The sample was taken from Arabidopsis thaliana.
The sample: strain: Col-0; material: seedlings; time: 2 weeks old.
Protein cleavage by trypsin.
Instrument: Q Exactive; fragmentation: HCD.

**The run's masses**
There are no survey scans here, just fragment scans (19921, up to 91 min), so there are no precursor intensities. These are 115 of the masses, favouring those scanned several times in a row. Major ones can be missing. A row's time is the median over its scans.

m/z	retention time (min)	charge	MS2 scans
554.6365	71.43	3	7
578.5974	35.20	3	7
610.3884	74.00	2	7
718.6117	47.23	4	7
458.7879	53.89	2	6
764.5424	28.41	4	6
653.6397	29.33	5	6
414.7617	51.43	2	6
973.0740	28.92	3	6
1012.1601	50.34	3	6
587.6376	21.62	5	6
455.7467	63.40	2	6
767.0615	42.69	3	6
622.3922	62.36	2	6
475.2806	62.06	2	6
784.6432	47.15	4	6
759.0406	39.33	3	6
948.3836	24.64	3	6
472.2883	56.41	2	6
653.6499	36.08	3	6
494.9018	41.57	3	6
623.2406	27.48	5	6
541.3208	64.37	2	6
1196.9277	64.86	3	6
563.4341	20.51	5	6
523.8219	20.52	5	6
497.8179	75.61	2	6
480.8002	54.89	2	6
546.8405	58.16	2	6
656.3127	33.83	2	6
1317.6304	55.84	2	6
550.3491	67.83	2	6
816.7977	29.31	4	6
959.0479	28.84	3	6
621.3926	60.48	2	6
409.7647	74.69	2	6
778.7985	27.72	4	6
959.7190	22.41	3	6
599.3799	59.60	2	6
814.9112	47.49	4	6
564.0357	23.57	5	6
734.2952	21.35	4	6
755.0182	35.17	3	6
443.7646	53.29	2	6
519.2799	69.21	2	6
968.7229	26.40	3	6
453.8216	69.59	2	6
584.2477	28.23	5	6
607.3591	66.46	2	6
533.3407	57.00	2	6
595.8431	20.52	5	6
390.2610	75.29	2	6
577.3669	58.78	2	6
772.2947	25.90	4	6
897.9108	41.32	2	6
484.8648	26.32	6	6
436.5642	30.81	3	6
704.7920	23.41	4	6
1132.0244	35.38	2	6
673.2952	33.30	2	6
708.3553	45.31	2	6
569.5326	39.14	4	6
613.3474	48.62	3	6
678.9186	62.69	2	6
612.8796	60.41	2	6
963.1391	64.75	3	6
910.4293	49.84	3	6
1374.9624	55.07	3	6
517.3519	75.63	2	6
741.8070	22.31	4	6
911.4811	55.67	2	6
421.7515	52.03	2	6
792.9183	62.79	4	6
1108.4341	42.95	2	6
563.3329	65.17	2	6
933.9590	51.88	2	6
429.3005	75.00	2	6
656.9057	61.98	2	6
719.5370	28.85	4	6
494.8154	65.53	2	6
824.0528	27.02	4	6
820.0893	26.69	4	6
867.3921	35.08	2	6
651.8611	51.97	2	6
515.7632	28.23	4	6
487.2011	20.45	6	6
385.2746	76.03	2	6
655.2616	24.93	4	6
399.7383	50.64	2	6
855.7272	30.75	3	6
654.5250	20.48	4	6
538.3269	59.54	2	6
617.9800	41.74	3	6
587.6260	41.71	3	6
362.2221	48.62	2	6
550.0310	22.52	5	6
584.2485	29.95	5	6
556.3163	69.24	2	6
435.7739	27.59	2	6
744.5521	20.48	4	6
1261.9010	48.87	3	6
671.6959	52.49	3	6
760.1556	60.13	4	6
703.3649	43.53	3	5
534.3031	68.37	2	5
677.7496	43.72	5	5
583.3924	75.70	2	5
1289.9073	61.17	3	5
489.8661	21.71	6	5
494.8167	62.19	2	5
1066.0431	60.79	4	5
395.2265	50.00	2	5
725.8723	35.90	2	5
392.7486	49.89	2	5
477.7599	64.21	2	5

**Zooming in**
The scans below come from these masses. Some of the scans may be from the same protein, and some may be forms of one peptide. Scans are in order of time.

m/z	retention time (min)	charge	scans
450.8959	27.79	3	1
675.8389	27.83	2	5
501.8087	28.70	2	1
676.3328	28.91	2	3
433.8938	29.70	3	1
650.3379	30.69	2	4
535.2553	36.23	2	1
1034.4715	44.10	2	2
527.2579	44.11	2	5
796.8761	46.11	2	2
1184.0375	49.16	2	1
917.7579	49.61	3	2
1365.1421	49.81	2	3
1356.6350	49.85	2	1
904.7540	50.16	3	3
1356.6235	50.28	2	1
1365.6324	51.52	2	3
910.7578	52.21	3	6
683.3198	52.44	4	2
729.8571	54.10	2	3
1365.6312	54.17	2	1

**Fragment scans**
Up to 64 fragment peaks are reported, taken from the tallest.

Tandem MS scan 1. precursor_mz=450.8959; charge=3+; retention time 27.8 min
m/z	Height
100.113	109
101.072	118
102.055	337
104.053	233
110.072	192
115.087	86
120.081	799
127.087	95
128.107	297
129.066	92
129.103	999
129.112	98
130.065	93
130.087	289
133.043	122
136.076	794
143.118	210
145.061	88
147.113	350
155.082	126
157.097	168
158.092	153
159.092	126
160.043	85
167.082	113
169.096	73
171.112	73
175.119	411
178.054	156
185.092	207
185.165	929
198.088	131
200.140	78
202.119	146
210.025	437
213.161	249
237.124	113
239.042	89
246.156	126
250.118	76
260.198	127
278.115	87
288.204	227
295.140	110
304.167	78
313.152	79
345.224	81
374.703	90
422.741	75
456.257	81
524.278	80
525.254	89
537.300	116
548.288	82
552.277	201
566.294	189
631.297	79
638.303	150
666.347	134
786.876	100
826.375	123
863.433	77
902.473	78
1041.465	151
Likeliest peptide: VIPSQC[Carbamidomethyl]ENYIK
Confidence: confident
Competing matches: n/a
Source protein: hypothetical protein (AT9943_LOCUS17021, A0A7G2F1H0)
What each peak is:
mz,ion
101.07,immonium Q
102.06,immonium E
129.10,y1-H2O
130.09,y1-NH3
133.04,immonium C(cam)
136.08,immonium Y
147.11,y1
185.17,a2
213.16,b2
260.20,y2
295.14,int(PSQ-H2O)
313.15,int(PSQ)
537.30,y4
666.35,y5
826.38,y6
1041.47,y8

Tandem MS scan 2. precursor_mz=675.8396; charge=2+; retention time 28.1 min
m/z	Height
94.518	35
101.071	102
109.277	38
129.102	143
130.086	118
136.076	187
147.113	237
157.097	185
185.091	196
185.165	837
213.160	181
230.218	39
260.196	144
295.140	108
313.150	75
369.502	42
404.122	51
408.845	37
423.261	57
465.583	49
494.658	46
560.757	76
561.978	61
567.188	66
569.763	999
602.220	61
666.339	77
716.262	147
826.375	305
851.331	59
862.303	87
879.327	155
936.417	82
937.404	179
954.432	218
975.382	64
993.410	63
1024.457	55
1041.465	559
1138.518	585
The same neutral mass as scan 1, at another charge and at about the same time. Recurring here: scan 1's b2, y1, y2, y5, y6 and y8.
Likeliest peptide: VIPSQC[Carbamidomethyl]ENYIK
Confidence: confident
Competing matches: n/a
Source protein: hypothetical protein (AT9943_LOCUS17021, A0A7G2F1H0)
What each peak is:
mz,ion
101.07,immonium Q
129.10,y1-H2O
130.09,y1-NH3
136.08,immonium Y
147.11,y1
157.10,int(PS-CO)
185.09,int(PS)
185.17,a2
213.16,b2
260.20,y2
295.14,int(PSQ-H2O)
313.15,int(PSQ)
404.12,int(C[Carbamidomethyl]EN)
423.26,y3
560.76,y9-H2O++
567.19,int(C[Carbamidomethyl]ENY)
569.76,y9++
602.22,int(PSQC[Carbamidomethyl]E)
666.34,y5
716.26,int(PSQC[Carbamidomethyl]EN)
826.38,y6
936.42,y7-H2O
937.40,y7-NH3
954.43,y7
1041.47,y8
1138.52,y9

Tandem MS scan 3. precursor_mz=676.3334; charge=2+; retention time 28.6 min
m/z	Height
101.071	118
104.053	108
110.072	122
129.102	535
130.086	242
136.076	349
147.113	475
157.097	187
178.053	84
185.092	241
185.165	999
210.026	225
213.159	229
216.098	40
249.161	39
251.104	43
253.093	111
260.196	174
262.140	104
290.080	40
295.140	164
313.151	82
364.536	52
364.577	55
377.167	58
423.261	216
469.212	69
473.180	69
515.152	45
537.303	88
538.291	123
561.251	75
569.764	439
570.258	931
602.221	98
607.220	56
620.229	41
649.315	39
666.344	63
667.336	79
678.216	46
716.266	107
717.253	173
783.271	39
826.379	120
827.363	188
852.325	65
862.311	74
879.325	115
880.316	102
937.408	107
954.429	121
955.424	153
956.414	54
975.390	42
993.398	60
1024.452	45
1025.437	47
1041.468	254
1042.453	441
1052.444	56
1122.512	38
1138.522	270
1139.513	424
Against scan 1, the neutral mass is about 0.99 Da heavier. Shared peaks include scan 1's b2, y1 and y2. Shifted by that mass: scan 1's y4 to 538.29, y5 to 667.34, y6 to 827.36, y8 to 1042.45.
Likeliest peptide: VIPSQC[Carbamidomethyl]EN[Deamidated]YIK
Confidence: leaning
Competing matches: VIPSQ[Deamidated]C[Carbamidomethyl]ENYIK (doubtful)
The doubt is over which residue is modified.
Source protein: hypothetical protein (AT9943_LOCUS17021, A0A7G2F1H0)
What each peak is, assuming the first:
mz,ion
101.07,immonium Q
129.10,y1-H2O
130.09,y1-NH3
136.08,immonium Y
147.11,y1
157.10,int(PS-CO)
185.09,int(PS)
185.17,a2
213.16,b2
216.10,int(SQ)
260.20,y2
290.08,int(C[Carbamidomethyl]E)
295.14,int(PSQ-H2O)
313.15,int(PSQ)
423.26,y3
469.21,y7-H2O++
473.18,int(PSQC[Carbamidomethyl])
538.29,y4
561.25,y9-H2O++
570.26,y9++
602.22,int(PSQC[Carbamidomethyl]E)
649.32,y5-H2O
667.34,y5
717.25,int(PSQC[Carbamidomethyl]EN[Deamidated])
827.36,y6
937.41,y7-H2O
955.42,y7
1024.45,y8-H2O
1025.44,y8-NH3
1042.45,y8
1139.51,y9

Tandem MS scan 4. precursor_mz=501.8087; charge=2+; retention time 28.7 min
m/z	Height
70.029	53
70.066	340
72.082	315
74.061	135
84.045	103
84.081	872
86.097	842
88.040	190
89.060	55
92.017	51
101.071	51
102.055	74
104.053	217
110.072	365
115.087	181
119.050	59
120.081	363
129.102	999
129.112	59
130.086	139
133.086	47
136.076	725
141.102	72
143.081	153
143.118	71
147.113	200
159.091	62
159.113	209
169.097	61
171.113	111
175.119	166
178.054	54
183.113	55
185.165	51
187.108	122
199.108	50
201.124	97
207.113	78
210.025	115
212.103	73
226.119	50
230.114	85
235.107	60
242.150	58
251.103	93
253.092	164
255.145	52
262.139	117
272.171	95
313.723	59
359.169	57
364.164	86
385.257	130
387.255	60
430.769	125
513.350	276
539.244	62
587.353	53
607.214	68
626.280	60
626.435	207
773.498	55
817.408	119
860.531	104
Likeliest peptide: AASFIKLPR
Confidence: confident
Competing matches: n/a
Source protein: hypothetical protein (AT9943_LOCUS17021, A0A7G2F1H0)
What each peak is:
mz,ion
70.07,immonium P
84.08,immonium K-NH3
86.10,immonium L/I
115.09,a2
120.08,immonium F
129.11,immonium R
143.08,b2
175.12,y1
212.10,b3-H2O
230.11,b3
255.15,y2-NH3
272.17,y2
313.72,y5++
359.17,b4-H2O
385.26,y3
387.26,y6++
430.77,y7++
513.35,y4
626.44,y5
773.50,y6
860.53,y7

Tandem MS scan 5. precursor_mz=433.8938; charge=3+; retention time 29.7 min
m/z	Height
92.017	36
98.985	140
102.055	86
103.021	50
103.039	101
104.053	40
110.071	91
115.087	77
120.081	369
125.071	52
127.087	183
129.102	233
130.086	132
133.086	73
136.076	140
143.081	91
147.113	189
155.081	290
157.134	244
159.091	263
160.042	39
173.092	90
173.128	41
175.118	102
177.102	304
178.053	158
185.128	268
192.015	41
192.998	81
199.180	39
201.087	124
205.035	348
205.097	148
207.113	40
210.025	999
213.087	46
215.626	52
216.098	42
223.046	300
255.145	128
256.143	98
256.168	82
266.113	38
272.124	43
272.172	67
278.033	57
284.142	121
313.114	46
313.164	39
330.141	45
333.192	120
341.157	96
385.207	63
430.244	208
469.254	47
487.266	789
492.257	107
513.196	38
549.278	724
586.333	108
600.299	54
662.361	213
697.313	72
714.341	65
Likeliest peptide: LAAETNNVGPWK
Confidence: confident
Competing matches: n/a
Source protein: hypothetical protein (AT9943_LOCUS17021, A0A7G2F1H0)
What each peak is:
mz,ion
102.06,immonium E
129.10,y1-H2O
130.09,y1-NH3
147.11,y1
157.13,a2
159.09,immonium W
185.13,b2
207.11,y3-NH3++
215.63,y3++
256.17,b3
272.12,int(AAE)
330.14,int(TNN)
333.19,y2
385.21,b4
430.24,y3
469.25,y4-H2O
487.27,y4
586.33,y5
600.30,b6
697.31,b7-NH3
714.34,b7

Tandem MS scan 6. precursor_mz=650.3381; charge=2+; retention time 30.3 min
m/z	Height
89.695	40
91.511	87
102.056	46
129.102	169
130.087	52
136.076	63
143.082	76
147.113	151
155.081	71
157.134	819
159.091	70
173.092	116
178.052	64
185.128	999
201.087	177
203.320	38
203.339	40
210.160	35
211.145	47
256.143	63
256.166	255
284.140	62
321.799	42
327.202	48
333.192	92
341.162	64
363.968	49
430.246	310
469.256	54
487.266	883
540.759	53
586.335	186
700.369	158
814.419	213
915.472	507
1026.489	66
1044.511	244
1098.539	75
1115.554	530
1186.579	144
The same neutral mass as scan 5, in a different charge state. Recurring here: that scan's b2, b3, y1, y2, y3, y4 and y5.
Likeliest peptide: LAAETNNVGPWK
Confidence: confident
Competing matches: n/a
Source protein: hypothetical protein (AT9943_LOCUS17021, A0A7G2F1H0)
What each peak is:
mz,ion
102.06,immonium E
129.10,y1-H2O
130.09,y1-NH3
143.08,int(AA)
147.11,y1
155.08,int(GP)
157.13,a2
159.09,immonium W
173.09,int(AE-CO)
185.13,b2
201.09,int(AE)
256.14,int(PW-CO)
256.17,b3
284.14,int(PW)
333.19,y2
341.16,int(GPW)
430.25,y3
469.26,y4-H2O
487.27,y4
586.34,y5
700.37,y6
814.42,y7
915.47,y8
1026.49,y9-H2O
1044.51,y9
1115.55,y10
1186.58,y11

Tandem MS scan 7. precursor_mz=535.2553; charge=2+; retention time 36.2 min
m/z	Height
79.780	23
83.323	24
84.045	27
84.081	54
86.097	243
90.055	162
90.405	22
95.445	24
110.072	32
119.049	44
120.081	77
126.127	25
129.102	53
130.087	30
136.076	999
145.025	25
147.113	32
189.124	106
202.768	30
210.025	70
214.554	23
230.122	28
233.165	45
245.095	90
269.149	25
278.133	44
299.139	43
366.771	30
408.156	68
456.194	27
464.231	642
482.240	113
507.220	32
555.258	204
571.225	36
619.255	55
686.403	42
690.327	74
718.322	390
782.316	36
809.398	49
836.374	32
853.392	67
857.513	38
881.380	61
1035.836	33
Likeliest peptide: VPNPM[Oxidation]YYVA
Confidence: fairly confident
Competing matches: n/a
Source protein: a variant or close relative of hypothetical protein (AT9943_LOCUS17021, A0A7G2F1H0)
What each peak is:
mz,ion
90.06,y1
136.08,immonium Y
189.12,y2
245.10,int(PM[Oxidation])
408.16,int(PM[Oxidation]Y)
456.19,int(PNPM[Oxidation])
555.26,b5
571.23,int(PM[Oxidation]YY)
619.26,int(PNPM[Oxidation]Y)
690.33,a6
718.32,b6
782.32,int(PNPM[Oxidation]YY)
853.39,a7
881.38,b7

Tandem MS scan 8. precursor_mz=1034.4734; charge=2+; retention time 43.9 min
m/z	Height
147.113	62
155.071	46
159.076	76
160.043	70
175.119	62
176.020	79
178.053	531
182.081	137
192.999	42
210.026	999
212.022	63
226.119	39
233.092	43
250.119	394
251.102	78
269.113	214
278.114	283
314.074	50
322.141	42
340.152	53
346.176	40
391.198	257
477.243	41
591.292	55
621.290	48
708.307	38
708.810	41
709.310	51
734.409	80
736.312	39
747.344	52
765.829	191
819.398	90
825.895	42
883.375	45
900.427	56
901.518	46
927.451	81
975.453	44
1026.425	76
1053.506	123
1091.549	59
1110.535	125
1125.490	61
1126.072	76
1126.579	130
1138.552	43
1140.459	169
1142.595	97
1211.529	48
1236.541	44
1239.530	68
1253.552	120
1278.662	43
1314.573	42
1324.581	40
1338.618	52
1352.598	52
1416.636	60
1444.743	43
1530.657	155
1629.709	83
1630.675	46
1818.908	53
Likeliest peptide: NYINGGQFDKDYDVVASY
Confidence: confident
Competing matches: n/a
Source protein: hypothetical protein (AT9943_LOCUS17021, A0A7G2F1H0)
What each peak is:
mz,ion
182.08,y1
250.12,a2
251.10,y2-H2O
269.11,y2
278.11,b2
322.14,y3-H2O
340.15,y3
391.20,b3
708.31,b12++
708.81,b12++ iso1
709.31,b12++ iso2
747.34,b7
765.83,b13++
900.43,b16++
1530.66,b13
1629.71,b14

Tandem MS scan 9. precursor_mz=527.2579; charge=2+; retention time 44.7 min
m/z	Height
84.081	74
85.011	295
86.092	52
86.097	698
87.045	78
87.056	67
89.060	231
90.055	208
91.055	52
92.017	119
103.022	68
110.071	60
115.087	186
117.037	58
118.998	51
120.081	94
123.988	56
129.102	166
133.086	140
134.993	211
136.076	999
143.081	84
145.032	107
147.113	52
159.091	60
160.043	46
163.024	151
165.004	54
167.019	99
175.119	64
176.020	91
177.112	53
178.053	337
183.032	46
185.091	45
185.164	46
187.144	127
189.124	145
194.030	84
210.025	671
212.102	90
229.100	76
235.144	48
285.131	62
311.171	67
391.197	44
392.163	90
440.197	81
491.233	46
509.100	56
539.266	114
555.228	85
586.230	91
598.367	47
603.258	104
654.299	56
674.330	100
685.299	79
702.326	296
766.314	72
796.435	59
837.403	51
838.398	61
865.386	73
Relative to scan 7, the neutral mass is about 15.99 Da lighter. The peaks in common include scan 7's y1 and y2. Moved by the same mass: that scan's b5 to 539.27, b6 to 702.33, b7 to 865.39.
Likeliest peptide: VPNPMYYVA
Confidence: confident
Competing matches: n/a
Source protein: a variant or close relative of hypothetical protein (AT9943_LOCUS17021, A0A7G2F1H0)
What each peak is:
mz,ion
87.06,immonium N
90.06,y1
136.08,immonium Y
189.12,y2
311.17,b3
391.20,b4-NH3
392.16,int(PMY)
440.20,int(PNPM)
539.27,b5
555.23,int(PMYY)
603.26,int(PNPMY)
654.30,int(PMYYV)
674.33,a6
685.30,b6-NH3
702.33,b6
837.40,a7
865.39,b7

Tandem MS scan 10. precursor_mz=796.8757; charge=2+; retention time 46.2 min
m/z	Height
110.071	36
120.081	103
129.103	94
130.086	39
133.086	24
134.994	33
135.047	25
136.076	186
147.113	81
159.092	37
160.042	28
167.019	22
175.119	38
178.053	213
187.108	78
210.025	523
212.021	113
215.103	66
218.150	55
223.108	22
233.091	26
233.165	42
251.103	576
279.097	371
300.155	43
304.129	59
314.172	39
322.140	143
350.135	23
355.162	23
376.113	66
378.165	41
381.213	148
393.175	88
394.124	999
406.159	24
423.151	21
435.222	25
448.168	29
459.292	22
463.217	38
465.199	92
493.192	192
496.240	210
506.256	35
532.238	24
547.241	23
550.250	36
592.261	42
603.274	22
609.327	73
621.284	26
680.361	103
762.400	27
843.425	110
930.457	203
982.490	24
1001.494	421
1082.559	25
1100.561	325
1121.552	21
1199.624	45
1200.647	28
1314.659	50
Likeliest peptide: DYDVVASYAIDYAK
Confidence: confident
Competing matches: n/a
Source protein: hypothetical protein (AT9943_LOCUS17021, A0A7G2F1H0)
What each peak is:
mz,ion
129.10,y1-H2O
130.09,y1-NH3
136.08,immonium Y
147.11,y1
187.11,int(DV-CO)
215.10,int(DV)
218.15,y2
251.10,a2
279.10,b2
300.16,int(AID)
304.13,int(ASY-H2O)
314.17,int(DVV)
322.14,int(ASY)
350.14,int(DYA)
376.11,b3-H2O
378.17,int(YDV)
381.21,y3
393.18,int(ASYA)
394.12,b3
435.22,int(SYAI)
463.22,int(YAID)
465.20,a4
493.19,b4
496.24,y4
592.26,b5
609.33,y5
680.36,y6
843.43,y7
930.46,y8
1001.49,y9
1082.56,y10-H2O
1100.56,y10
1199.62,y11
1314.66,y12

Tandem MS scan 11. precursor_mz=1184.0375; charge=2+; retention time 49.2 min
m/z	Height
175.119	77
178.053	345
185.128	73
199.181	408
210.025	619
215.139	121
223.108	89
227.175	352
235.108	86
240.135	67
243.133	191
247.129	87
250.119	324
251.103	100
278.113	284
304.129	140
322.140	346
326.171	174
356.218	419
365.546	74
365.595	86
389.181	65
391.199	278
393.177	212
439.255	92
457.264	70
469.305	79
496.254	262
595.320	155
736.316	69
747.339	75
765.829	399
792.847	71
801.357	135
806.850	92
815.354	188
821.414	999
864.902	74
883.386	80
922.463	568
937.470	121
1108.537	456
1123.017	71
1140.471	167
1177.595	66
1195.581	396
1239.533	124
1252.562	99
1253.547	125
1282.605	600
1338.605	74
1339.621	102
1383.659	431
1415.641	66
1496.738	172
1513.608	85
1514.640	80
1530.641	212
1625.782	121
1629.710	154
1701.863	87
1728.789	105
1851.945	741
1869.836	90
Against scan 8, this peptide measures about 299.13 Da heavier. The peaks in common include that scan's b2, b3, b7, b13, b13++ and b14.
Likeliest peptide: NYINGGQFDKDYDVVASYAID
Confidence: fairly confident
Competing matches: n/a
Source protein: hypothetical protein (AT9943_LOCUS17021, A0A7G2F1H0)
What each peak is:
mz,ion
247.13,y2
250.12,a2
278.11,b2
304.13,int(ASY-H2O)
322.14,int(ASY)
391.20,b3
393.18,int(ASYA)
747.34,b7
765.83,b13++
806.85,b14-NH3++
815.35,b14++
864.90,b15++
1108.54,b20-H2O++
1252.56,b11
1415.64,b12
1513.61,b13-NH3
1530.64,b13
1629.71,b14
1728.79,b15
1869.84,b17-NH3

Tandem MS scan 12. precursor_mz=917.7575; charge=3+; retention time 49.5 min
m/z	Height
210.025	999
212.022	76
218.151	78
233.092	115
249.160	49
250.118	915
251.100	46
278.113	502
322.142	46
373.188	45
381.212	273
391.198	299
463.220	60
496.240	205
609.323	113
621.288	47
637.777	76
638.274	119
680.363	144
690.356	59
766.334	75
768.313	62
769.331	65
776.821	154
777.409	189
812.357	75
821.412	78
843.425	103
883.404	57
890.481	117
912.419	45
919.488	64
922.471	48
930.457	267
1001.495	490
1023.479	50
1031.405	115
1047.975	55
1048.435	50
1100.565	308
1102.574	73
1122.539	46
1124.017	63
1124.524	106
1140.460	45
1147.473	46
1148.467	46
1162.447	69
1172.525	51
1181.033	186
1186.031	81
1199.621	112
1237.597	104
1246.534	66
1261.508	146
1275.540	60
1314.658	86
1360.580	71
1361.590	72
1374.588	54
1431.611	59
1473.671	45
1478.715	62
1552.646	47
Compared with scan 10, the neutral mass is about 1158.51 Da heavier. Shared peaks include that scan's y5, y6, y7, y8, y9, y10, y11 and y12. Moved by the same mass: that scan's b3 to 1552.65 (b13 here).
Likeliest peptide: NYINGGQFDKDYDVVASYAIDYAK plus a sodium ion in place of a proton (+21.982 Da), site not determined
Confidence: fairly confident
Competing matches: n/a
Source protein: hypothetical protein (AT9943_LOCUS17021, A0A7G2F1H0)
What each peak is:
mz,ion
218.15,y2
250.12,a2
278.11,b2
322.14,int(ASY)
373.19,b3-H2O
381.21,y3
391.20,b3
463.22,int(YAID)
496.24,y4
609.32,y5
637.78,b11++
638.27,b11++ iso1
680.36,y6
768.31,b13-NH3++
776.82,b13++
843.43,y7
930.46,y8
1001.50,y9
1100.57,y10
1124.02,y20++
1124.52,y20++ iso1
1172.53,y21-NH3++
1181.03,y21++
1186.03,b21++
1199.62,y11
1314.66,y12
1552.65,b13

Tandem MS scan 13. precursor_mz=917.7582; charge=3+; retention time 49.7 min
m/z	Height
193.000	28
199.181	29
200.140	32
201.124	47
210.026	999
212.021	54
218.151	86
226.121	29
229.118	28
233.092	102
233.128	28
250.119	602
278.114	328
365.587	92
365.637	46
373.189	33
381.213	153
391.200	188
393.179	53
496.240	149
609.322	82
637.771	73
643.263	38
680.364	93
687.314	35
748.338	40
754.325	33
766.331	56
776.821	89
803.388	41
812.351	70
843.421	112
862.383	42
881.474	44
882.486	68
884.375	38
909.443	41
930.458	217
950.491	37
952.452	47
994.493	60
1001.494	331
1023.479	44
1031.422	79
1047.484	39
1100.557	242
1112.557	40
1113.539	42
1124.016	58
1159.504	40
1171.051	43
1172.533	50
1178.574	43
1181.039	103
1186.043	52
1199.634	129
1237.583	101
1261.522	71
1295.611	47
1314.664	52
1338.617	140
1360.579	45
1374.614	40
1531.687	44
The same precursor as scan 12 and at about the same time. The peaks in common include that scan's y7, y8, y9, y10, y11, y12, y20++ and y21++.
Likeliest peptide: NYINGGQFDKDYDVVASYAIDYAK with a sodium ion in place of a proton (+21.982 Da) (unlocalised)
Confidence: fairly confident
Competing matches: n/a
Source protein: hypothetical protein (AT9943_LOCUS17021, A0A7G2F1H0)
What each peak is:
mz,ion
200.14,y2-H2O
201.12,y2-NH3
218.15,y2
229.12,int(ID)
250.12,a2
278.11,b2
373.19,b3-H2O
381.21,y3
391.20,b3
393.18,int(ASYA)
496.24,y4
609.32,y5
637.77,b11++
680.36,y6
776.82,b13++
843.42,y7
930.46,y8
1001.49,y9
1031.42,b9
1100.56,y10
1124.02,y20++
1159.50,b10
1172.53,y21-NH3++
1181.04,y21++
1199.63,y11
1237.58,y22++
1314.66,y12

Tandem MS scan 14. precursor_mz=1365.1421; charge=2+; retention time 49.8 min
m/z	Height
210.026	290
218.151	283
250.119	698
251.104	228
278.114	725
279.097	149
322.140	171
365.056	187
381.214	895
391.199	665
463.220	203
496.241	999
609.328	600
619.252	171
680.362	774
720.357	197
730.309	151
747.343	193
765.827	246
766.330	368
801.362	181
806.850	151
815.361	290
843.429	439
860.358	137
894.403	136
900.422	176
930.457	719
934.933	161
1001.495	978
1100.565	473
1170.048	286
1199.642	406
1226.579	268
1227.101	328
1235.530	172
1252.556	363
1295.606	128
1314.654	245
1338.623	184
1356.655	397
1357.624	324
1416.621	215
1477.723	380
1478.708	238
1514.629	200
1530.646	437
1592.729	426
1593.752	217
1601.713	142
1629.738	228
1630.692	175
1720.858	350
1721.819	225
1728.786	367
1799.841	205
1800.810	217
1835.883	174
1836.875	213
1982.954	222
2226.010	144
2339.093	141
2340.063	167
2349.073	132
Against scan 12, the neutral mass is about 21.98 Da lighter. Shared peaks include that scan's y5, y6, y7, y8, y9, y10, y11 and y12. Shifted by that mass, divided by the ion's charge: scan 12's b13 to 1530.65, b13++ to 765.83, y21++ to 1170.05.
Likeliest peptide: NYINGGQFDKDYDVVASYAIDYAK
Confidence: confident
Competing matches: n/a
Source protein: hypothetical protein (AT9943_LOCUS17021, A0A7G2F1H0)
What each peak is:
mz,ion
218.15,y2
250.12,a2
251.10,int(SY)
278.11,b2
279.10,int(DY)
322.14,int(ASY)
381.21,y3
391.20,b3
463.22,int(YAID)
496.24,y4
609.33,y5
680.36,y6
730.31,b7-NH3
747.34,b7
765.83,b13++
766.33,b13++ iso1
806.85,b14-NH3++
815.36,b14++
843.43,y7
894.40,b8
900.42,b16++
930.46,y8
934.93,b17-H2O++
1001.50,y9
1100.57,y10
1170.05,y21++
1199.64,y11
1226.58,y22++
1235.53,b11-NH3
1252.56,b11
1314.65,y12
1477.72,y13
1530.65,b13
1592.73,y14
1629.74,b14
1720.86,y15
1728.79,b15
1799.84,b16
1835.88,y16
1836.88,y16 iso1
1982.95,y17
2339.09,y21
2349.07,b21

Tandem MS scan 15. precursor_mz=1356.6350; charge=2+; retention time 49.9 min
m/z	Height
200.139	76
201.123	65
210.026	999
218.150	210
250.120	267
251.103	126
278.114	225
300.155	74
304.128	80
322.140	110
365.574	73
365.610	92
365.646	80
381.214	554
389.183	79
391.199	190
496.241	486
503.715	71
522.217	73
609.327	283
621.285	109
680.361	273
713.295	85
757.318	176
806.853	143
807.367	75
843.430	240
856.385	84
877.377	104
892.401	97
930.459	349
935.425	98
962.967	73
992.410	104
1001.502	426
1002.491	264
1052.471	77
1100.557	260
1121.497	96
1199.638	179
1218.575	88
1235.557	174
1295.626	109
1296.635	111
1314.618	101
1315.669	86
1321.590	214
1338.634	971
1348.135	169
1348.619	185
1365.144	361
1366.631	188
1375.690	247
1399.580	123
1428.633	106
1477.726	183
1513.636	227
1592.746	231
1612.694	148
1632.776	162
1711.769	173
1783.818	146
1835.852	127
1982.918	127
Likeliest peptide: NYIN[Ammonia-loss]GGQFDKDYDVVASYAIDYAK
Confidence: doubtful
Competing matches: NYINGGQ[Ammonia-loss]FDKDYDVVASYAIDYAK (doubtful)
The doubt is over which residue is modified.
Source protein: hypothetical protein (AT9943_LOCUS17021, A0A7G2F1H0), if the peptide is right
What each peak is, assuming the first:
mz,ion
200.14,y2-H2O
201.12,y2-NH3
218.15,y2
250.12,a2
251.10,int(SY)
278.11,b2
300.16,int(AID)
304.13,int(ASY-H2O)
322.14,int(ASY)
381.21,y3
391.20,b3
496.24,y4
522.22,int(DKDY)
609.33,y5
680.36,y6
713.30,b7-NH3
757.32,b13++
806.85,b14++
843.43,y7
856.39,b15++
877.38,b8
930.46,y8
935.43,b17++
992.41,b9
1001.50,y9
1052.47,b19++
1100.56,y10
1199.64,y11
1235.56,b11
1296.64,y12-H2O
1348.14,precursor-NH3++
1477.73,y13
1513.64,b13
1592.75,y14
1612.69,b14
1711.77,b15
1835.85,y16
1982.92,y17

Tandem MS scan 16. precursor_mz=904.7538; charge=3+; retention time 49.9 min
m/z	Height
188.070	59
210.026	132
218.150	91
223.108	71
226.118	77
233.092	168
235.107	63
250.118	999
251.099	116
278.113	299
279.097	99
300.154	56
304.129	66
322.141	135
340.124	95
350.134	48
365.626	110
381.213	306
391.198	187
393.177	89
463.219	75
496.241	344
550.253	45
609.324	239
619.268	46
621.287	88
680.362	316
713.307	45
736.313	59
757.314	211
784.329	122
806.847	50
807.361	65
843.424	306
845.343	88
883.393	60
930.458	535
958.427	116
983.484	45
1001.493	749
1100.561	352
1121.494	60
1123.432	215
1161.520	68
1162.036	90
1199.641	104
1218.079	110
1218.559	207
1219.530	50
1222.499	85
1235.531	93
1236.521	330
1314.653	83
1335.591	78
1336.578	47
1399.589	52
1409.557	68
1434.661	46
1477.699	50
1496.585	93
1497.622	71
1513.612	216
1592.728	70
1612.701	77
Against scan 14, the neutral mass is about 17.03 Da lighter. The peaks in common include scan 14's y6, y7, y8, y9, y10, y11, y12 and y14. Shifted by that mass, divided by the ion's charge: that scan's b11 to 1235.53, b13 to 1513.61, b13++ to 757.31, b14 to 1612.70, b14++ to 806.85.
Likeliest peptide: NYIN[Ammonia-loss]GGQFDKDYDVVASYAIDYAK
Confidence: tentative
Competing matches: NYINGGQ[Ammonia-loss]FDKDYDVVASYAIDYAK (doubtful)
The doubt is over which residue is modified.
Source protein: hypothetical protein (AT9943_LOCUS17021, A0A7G2F1H0), if the peptide is right
What each peak is, assuming the first:
mz,ion
218.15,y2
235.11,int(YA)
250.12,a2
278.11,b2
279.10,int(DY)
300.15,int(AID)
304.13,int(ASY-H2O)
322.14,int(ASY)
340.12,int(N[Ammonia-loss]GGQ)
350.13,int(DYA)
381.21,y3
391.20,b3
393.18,int(ASYA)
463.22,int(YAID)
496.24,y4
609.32,y5
680.36,y6
757.31,b13++
806.85,b14++
843.42,y7
883.39,b16-NH3++
930.46,y8
983.48,y9-H2O
1001.49,y9
1100.56,y10
1161.52,y21++
1199.64,y11
1218.08,y22++
1235.53,b11
1314.65,y12
1496.59,b13-NH3
1513.61,b13
1592.73,y14
1612.70,b14

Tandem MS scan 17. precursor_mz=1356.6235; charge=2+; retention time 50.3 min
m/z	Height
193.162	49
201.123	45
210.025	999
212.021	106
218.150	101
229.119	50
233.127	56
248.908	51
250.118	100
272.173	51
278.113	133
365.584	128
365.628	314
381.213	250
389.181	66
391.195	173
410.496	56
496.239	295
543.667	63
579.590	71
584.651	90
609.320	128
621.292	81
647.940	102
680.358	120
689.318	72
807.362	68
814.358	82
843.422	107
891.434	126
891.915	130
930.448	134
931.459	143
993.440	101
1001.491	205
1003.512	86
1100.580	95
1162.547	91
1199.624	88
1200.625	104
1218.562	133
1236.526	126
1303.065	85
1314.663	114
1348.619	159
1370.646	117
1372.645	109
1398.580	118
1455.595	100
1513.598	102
Against scan 14, the neutral mass is about 17.04 Da lighter. The peaks in common include scan 14's y4, y5, y6, y7, y8, y9, y11 and y12. Shifted by that mass, divided by the ion's charge: scan 14's b13 to 1513.60, b16++ to 891.92.
Likeliest peptide: NYIN[Ammonia-loss]GGQFDKDYDVVASYAIDYAK
Confidence: tentative
Competing matches: NYINGGQ[Ammonia-loss]FDKDYDVVASYAIDYAK (doubtful)
The doubt is over which residue is modified.
Source protein: hypothetical protein (AT9943_LOCUS17021, A0A7G2F1H0), if the peptide is right
What each peak is, assuming the first:
mz,ion
201.12,y2-NH3
218.15,y2
250.12,a2
278.11,b2
381.21,y3
391.20,b3
496.24,y4
609.32,y5
680.36,y6
843.42,y7
891.92,b16++
930.45,y8
931.46,y8 iso1
1001.49,y9
1199.62,y11
1200.63,y11 iso1
1314.66,y12
1398.58,b12
1513.60,b13

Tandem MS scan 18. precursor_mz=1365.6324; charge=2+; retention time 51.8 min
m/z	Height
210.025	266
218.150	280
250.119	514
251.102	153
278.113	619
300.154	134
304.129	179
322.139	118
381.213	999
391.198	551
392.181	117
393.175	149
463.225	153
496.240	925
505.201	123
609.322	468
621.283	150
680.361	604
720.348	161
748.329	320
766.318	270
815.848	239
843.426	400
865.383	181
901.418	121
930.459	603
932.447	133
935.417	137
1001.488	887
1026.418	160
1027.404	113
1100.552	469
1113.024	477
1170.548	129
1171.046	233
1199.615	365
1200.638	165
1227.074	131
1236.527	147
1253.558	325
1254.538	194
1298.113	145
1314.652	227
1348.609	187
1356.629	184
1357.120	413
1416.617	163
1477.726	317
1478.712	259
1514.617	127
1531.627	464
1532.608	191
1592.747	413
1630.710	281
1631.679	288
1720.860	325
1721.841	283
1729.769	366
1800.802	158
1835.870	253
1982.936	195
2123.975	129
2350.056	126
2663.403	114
Compared with scan 14, this peptide measures about 0.98 Da heavier. Shared peaks include scan 14's y9, y10, y12, y13, y14, y15, y16 and y17. Shifted by that mass, divided by the ion's charge: scan 14's b7 to 748.33, b11 to 1253.56, b13 to 1531.63, b13++ to 766.32, b14 to 1630.71.
Likeliest peptide: NYIN[Deamidated]GGQFDKDYDVVASYAIDYAK
Confidence: confident
Competing matches: n/a
Source protein: hypothetical protein (AT9943_LOCUS17021, A0A7G2F1H0)
What each peak is:
mz,ion
218.15,y2
250.12,a2
251.10,int(SY)
278.11,b2
300.15,int(AID)
304.13,int(ASY-H2O)
322.14,int(ASY)
381.21,y3
391.20,b3
392.18,int(YIN[Deamidated])
393.18,int(ASYA)
496.24,y4
609.32,y5
680.36,y6
748.33,b7
766.32,b13++
815.85,b14++
843.43,y7
865.38,b15++
930.46,y8
935.42,b17-H2O++
1001.49,y9
1100.55,y10
1113.02,y20++
1170.55,y21++
1171.05,y21++ iso1
1199.62,y11
1227.07,y22++
1236.53,b11-NH3
1253.56,b11
1314.65,y12
1356.63,precursor-H2O++
1357.12,precursor-NH3++
1416.62,b12
1477.73,y13
1514.62,b13-NH3
1531.63,b13
1592.75,y14
1630.71,b14
1720.86,y15
1729.77,b15
1800.80,b16
1835.87,y16
1982.94,y17
2350.06,b21

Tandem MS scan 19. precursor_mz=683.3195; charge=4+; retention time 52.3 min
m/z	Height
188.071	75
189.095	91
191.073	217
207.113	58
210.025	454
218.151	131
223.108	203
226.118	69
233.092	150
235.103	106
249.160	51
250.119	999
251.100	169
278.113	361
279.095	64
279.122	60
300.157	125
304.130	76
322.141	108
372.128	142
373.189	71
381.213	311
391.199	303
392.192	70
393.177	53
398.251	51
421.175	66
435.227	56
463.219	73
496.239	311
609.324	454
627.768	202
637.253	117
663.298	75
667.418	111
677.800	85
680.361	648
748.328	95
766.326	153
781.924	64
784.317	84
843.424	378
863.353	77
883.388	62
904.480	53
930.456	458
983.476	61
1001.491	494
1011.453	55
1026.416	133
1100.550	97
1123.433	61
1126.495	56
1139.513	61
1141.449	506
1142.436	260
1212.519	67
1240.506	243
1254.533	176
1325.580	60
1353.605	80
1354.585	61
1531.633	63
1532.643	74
The same neutral mass as scan 18, in a different charge state and at about the same time. Recurring here: scan 18's y2, y3, y4, y5, y6, y7, y8 and y9.
Likeliest peptide: NYIN[Deamidated]GGQFDKDYDVVASYAIDYAK
Confidence: fairly confident
Competing matches: NYINGGQ[Deamidated]FDKDYDVVASYAIDYAK (doubtful)
The doubt is over which residue is modified.
Source protein: hypothetical protein (AT9943_LOCUS17021, A0A7G2F1H0)
What each peak is, assuming the first:
mz,ion
218.15,y2
223.11,int(SY-CO)
233.09,int(SY-H2O)
250.12,a2
251.10,int(SY)
278.11,b2
279.10,int(DY)
300.16,int(AID)
304.13,int(ASY-H2O)
322.14,int(ASY)
373.19,b3-H2O
381.21,y3
391.20,b3
393.18,int(ASYA)
463.22,int(YAID)
496.24,y4
609.32,y5
680.36,y6
748.33,b7
766.33,b13++
843.42,y7
930.46,y8
983.48,y9-H2O
1001.49,y9
1531.63,b13
1532.64,b13 iso1

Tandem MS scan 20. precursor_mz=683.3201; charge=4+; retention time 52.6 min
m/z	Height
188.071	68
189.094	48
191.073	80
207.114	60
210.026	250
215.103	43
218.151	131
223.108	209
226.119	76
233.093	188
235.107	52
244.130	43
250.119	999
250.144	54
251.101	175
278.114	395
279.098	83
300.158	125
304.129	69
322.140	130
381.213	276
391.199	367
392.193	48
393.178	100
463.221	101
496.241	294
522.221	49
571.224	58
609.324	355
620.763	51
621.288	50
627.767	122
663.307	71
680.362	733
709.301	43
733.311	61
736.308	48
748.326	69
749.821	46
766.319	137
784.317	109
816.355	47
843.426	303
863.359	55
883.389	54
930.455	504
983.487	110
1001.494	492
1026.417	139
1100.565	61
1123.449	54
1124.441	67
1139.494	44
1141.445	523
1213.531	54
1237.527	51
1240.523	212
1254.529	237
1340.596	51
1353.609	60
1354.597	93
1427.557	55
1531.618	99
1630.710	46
Same neutral mass as scan 18, at another charge. Shared peaks include that scan's y3, y4, y5, y6, y7, y8, y9 and y10.
Likeliest peptide: NYIN[Deamidated]GGQFDKDYDVVASYAIDYAK
Confidence: fairly confident
Competing matches: NYINGGQ[Deamidated]FDKDYDVVASYAIDYAK (doubtful)
The doubt is over which residue is modified.
Source protein: hypothetical protein (AT9943_LOCUS17021, A0A7G2F1H0)
What each peak is, assuming the first:
mz,ion
207.11,int(YA-CO)
215.10,int(DV)
218.15,y2
223.11,int(SY-CO)
233.09,int(SY-H2O)
235.11,int(YA)
244.13,int(DK)
250.12,a2
251.10,int(SY)
278.11,b2
279.10,int(DY)
300.16,int(AID)
304.13,int(ASY-H2O)
322.14,int(ASY)
381.21,y3
391.20,b3
393.18,int(ASYA)
463.22,int(YAID)
496.24,y4
522.22,int(DKDY)
609.32,y5
680.36,y6
748.33,b7
766.32,b13++
843.43,y7
930.46,y8
983.49,y9-H2O
1001.49,y9
1100.57,y10
1630.71,b14

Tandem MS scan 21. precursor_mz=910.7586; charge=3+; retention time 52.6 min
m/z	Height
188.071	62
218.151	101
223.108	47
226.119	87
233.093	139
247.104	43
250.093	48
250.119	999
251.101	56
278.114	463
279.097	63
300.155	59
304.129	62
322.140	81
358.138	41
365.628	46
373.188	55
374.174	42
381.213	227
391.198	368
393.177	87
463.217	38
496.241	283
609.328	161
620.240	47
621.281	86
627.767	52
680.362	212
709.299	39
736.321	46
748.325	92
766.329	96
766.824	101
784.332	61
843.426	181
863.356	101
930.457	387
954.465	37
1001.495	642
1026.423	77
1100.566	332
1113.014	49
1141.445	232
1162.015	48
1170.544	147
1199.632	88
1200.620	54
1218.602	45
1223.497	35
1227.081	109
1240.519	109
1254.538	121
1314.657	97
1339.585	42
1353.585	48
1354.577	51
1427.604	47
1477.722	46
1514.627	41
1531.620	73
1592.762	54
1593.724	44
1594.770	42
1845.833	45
The same neutral mass as scan 20, in a different charge state and at about the same time. Recurring here: scan 20's y3, y4, y5, y6, y7, y8, y9 and y10.
Likeliest peptide: NYIN[Deamidated]GGQFDKDYDVVASYAIDYAK
Confidence: fairly confident
Competing matches: n/a
Source protein: hypothetical protein (AT9943_LOCUS17021, A0A7G2F1H0)
What each peak is:
mz,ion
218.15,y2
223.11,int(SY-CO)
233.09,int(SY-H2O)
250.12,a2
251.10,int(SY)
278.11,b2
279.10,int(DY)
300.16,int(AID)
304.13,int(ASY-H2O)
322.14,int(ASY)
358.14,int(N[Deamidated]GGQ)
373.19,b3-H2O
374.17,b3-NH3
381.21,y3
391.20,b3
393.18,int(ASYA)
463.22,int(YAID)
496.24,y4
609.33,y5
680.36,y6
748.33,b7
766.33,b13++
766.82,b13++ iso1
843.43,y7
930.46,y8
1001.50,y9
1100.57,y10
1162.02,y21-NH3++
1170.54,y21++
1199.63,y11
1227.08,y22++
1314.66,y12
1477.72,y13
1592.76,y14

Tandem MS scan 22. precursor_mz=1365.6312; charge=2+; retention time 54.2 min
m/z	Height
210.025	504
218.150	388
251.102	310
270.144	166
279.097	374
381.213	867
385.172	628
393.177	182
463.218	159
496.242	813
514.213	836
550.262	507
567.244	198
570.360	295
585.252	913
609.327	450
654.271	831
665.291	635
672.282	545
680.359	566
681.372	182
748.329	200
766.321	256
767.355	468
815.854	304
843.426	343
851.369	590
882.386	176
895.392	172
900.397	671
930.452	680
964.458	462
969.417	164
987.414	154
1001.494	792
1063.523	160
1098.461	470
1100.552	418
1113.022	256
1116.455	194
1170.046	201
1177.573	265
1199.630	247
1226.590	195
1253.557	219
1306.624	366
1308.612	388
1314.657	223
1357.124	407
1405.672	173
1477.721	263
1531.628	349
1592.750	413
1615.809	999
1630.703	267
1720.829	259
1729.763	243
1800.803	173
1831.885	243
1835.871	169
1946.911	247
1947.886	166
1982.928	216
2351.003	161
The same neutral mass as scan 19, in a different charge state, but 2 min later. A modification may sit on another residue here, which would move the fragments between the two sites. The peaks in common include scan 19's y2, y3, y4, y5, y6, y7, y8 and y9.
Likeliest peptide: N[Deamidated]YINGGQFDKDYDVVASYAIDYAK
Confidence: fairly confident
Competing matches: n/a
Source protein: hypothetical protein (AT9943_LOCUS17021, A0A7G2F1H0)
What each peak is:
mz,ion
218.15,y2
251.10,a2
279.10,b2
381.21,y3
393.18,int(ASYA)
463.22,int(YAID)
496.24,y4
609.33,y5
680.36,y6
748.33,b7
766.32,b13++
815.85,b14++
843.43,y7
895.39,b8
930.45,y8
1001.49,y9
1100.55,y10
1113.02,y20++
1170.05,y21++
1199.63,y11
1226.59,y22++
1253.56,b11
1314.66,y12
1357.12,precursor-NH3++
1477.72,y13
1531.63,b13
1592.75,y14
1630.70,b14
1720.83,y15
1729.76,b15
1800.80,b16
1835.87,y16
1982.93,y17

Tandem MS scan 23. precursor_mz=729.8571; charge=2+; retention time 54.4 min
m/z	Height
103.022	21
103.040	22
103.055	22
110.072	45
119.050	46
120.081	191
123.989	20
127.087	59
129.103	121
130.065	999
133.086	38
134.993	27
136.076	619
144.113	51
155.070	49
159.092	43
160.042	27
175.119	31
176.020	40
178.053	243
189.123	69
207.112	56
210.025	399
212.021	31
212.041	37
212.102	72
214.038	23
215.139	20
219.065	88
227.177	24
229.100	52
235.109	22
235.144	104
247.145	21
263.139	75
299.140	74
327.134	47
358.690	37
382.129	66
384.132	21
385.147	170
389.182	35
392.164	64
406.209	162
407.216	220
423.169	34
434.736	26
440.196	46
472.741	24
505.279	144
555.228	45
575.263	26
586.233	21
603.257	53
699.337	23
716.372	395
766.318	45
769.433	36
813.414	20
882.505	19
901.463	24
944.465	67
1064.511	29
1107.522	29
Relative to scan 9, the neutral mass is about 405.20 Da heavier. Recurring here: scan 9's y2. Shifted by that mass: scan 9's b3 to 716.37 (b6 here), b5 to 944.47 (b8 here), b6 to 1107.52 (b9 here).
Likeliest peptide: [Carbamyl]-SFKVPNPMYYVA
Confidence: fairly confident
Competing matches: n/a
Source protein: a variant or close relative of hypothetical protein (AT9943_LOCUS17021, A0A7G2F1H0)
What each peak is:
mz,ion
120.08,immonium F
136.08,immonium Y
189.12,y2
358.69,b6++
389.18,b3-NH3
392.16,int(PMY)
406.21,b3
407.22,b7++
440.20,int(PNPM)
472.74,b8++
505.28,b4
555.23,int(PMYY)
603.26,int(PNPMY)
716.37,b6
766.32,int(PNPMYY)
944.47,b8
1107.52,b9

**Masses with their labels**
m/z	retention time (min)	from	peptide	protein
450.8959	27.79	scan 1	VIPSQC[Carbamidomethyl]ENYIK	hypothetical protein (A0A7G2F1H0)
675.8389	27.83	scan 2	VIPSQC[Carbamidomethyl]ENYIK	hypothetical protein (A0A7G2F1H0)
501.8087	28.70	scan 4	AASFIKLPR	hypothetical protein (A0A7G2F1H0)
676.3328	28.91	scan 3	VIPSQC[Carbamidomethyl]EN[Deamidated]YIK (site uncertain)	hypothetical protein (A0A7G2F1H0)
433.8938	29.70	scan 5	LAAETNNVGPWK	hypothetical protein (A0A7G2F1H0)
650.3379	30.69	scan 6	LAAETNNVGPWK	hypothetical protein (A0A7G2F1H0)
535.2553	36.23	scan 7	VPNPM[Oxidation]YYVA	a variant or close relative of hypothetical protein (A0A7G2F1H0)
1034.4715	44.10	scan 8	NYINGGQFDKDYDVVASY	hypothetical protein (A0A7G2F1H0)
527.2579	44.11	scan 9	VPNPMYYVA	a variant or close relative of hypothetical protein (A0A7G2F1H0)
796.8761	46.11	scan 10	DYDVVASYAIDYAK	hypothetical protein (A0A7G2F1H0)
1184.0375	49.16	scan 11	NYINGGQFDKDYDVVASYAID	hypothetical protein (A0A7G2F1H0)
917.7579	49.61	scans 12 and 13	NYINGGQFDKDYDVVASYAIDYAK with a sodium ion in place of a proton (+21.982 Da) (unlocalised)	hypothetical protein (A0A7G2F1H0)
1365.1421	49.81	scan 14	NYINGGQFDKDYDVVASYAIDYAK	hypothetical protein (A0A7G2F1H0)
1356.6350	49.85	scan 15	NYIN[Ammonia-loss]GGQFDKDYDVVASYAIDYAK (only a guess)	hypothetical protein (A0A7G2F1H0), if the peptide is right
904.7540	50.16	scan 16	NYIN[Ammonia-loss]GGQFDKDYDVVASYAIDYAK (uncertain)	hypothetical protein (A0A7G2F1H0), if the peptide is right
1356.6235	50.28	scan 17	NYIN[Ammonia-loss]GGQFDKDYDVVASYAIDYAK (uncertain)	hypothetical protein (A0A7G2F1H0), if the peptide is right
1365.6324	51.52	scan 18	NYIN[Deamidated]GGQFDKDYDVVASYAIDYAK	hypothetical protein (A0A7G2F1H0)
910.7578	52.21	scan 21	NYIN[Deamidated]GGQFDKDYDVVASYAIDYAK	hypothetical protein (A0A7G2F1H0)
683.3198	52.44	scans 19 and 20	NYIN[Deamidated]GGQFDKDYDVVASYAIDYAK (site uncertain)	hypothetical protein (A0A7G2F1H0)
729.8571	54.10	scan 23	[Carbamyl]-SFKVPNPMYYVA	a variant or close relative of hypothetical protein (A0A7G2F1H0)
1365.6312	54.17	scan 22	N[Deamidated]YINGGQFDKDYDVVASYAIDYAK	hypothetical protein (A0A7G2F1H0)

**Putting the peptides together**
- Scans 1, 2, 3, 4, 5, 6, 7, 8, 9, 10, 11, 12, 13, 14, 18, 19, 20, 21, 22 and 23: 9 peptides of hypothetical protein (AT9943_LOCUS17021, A0A7G2F1H0) or of its close relatives. Scans 15, 16 and 17 may belong here too.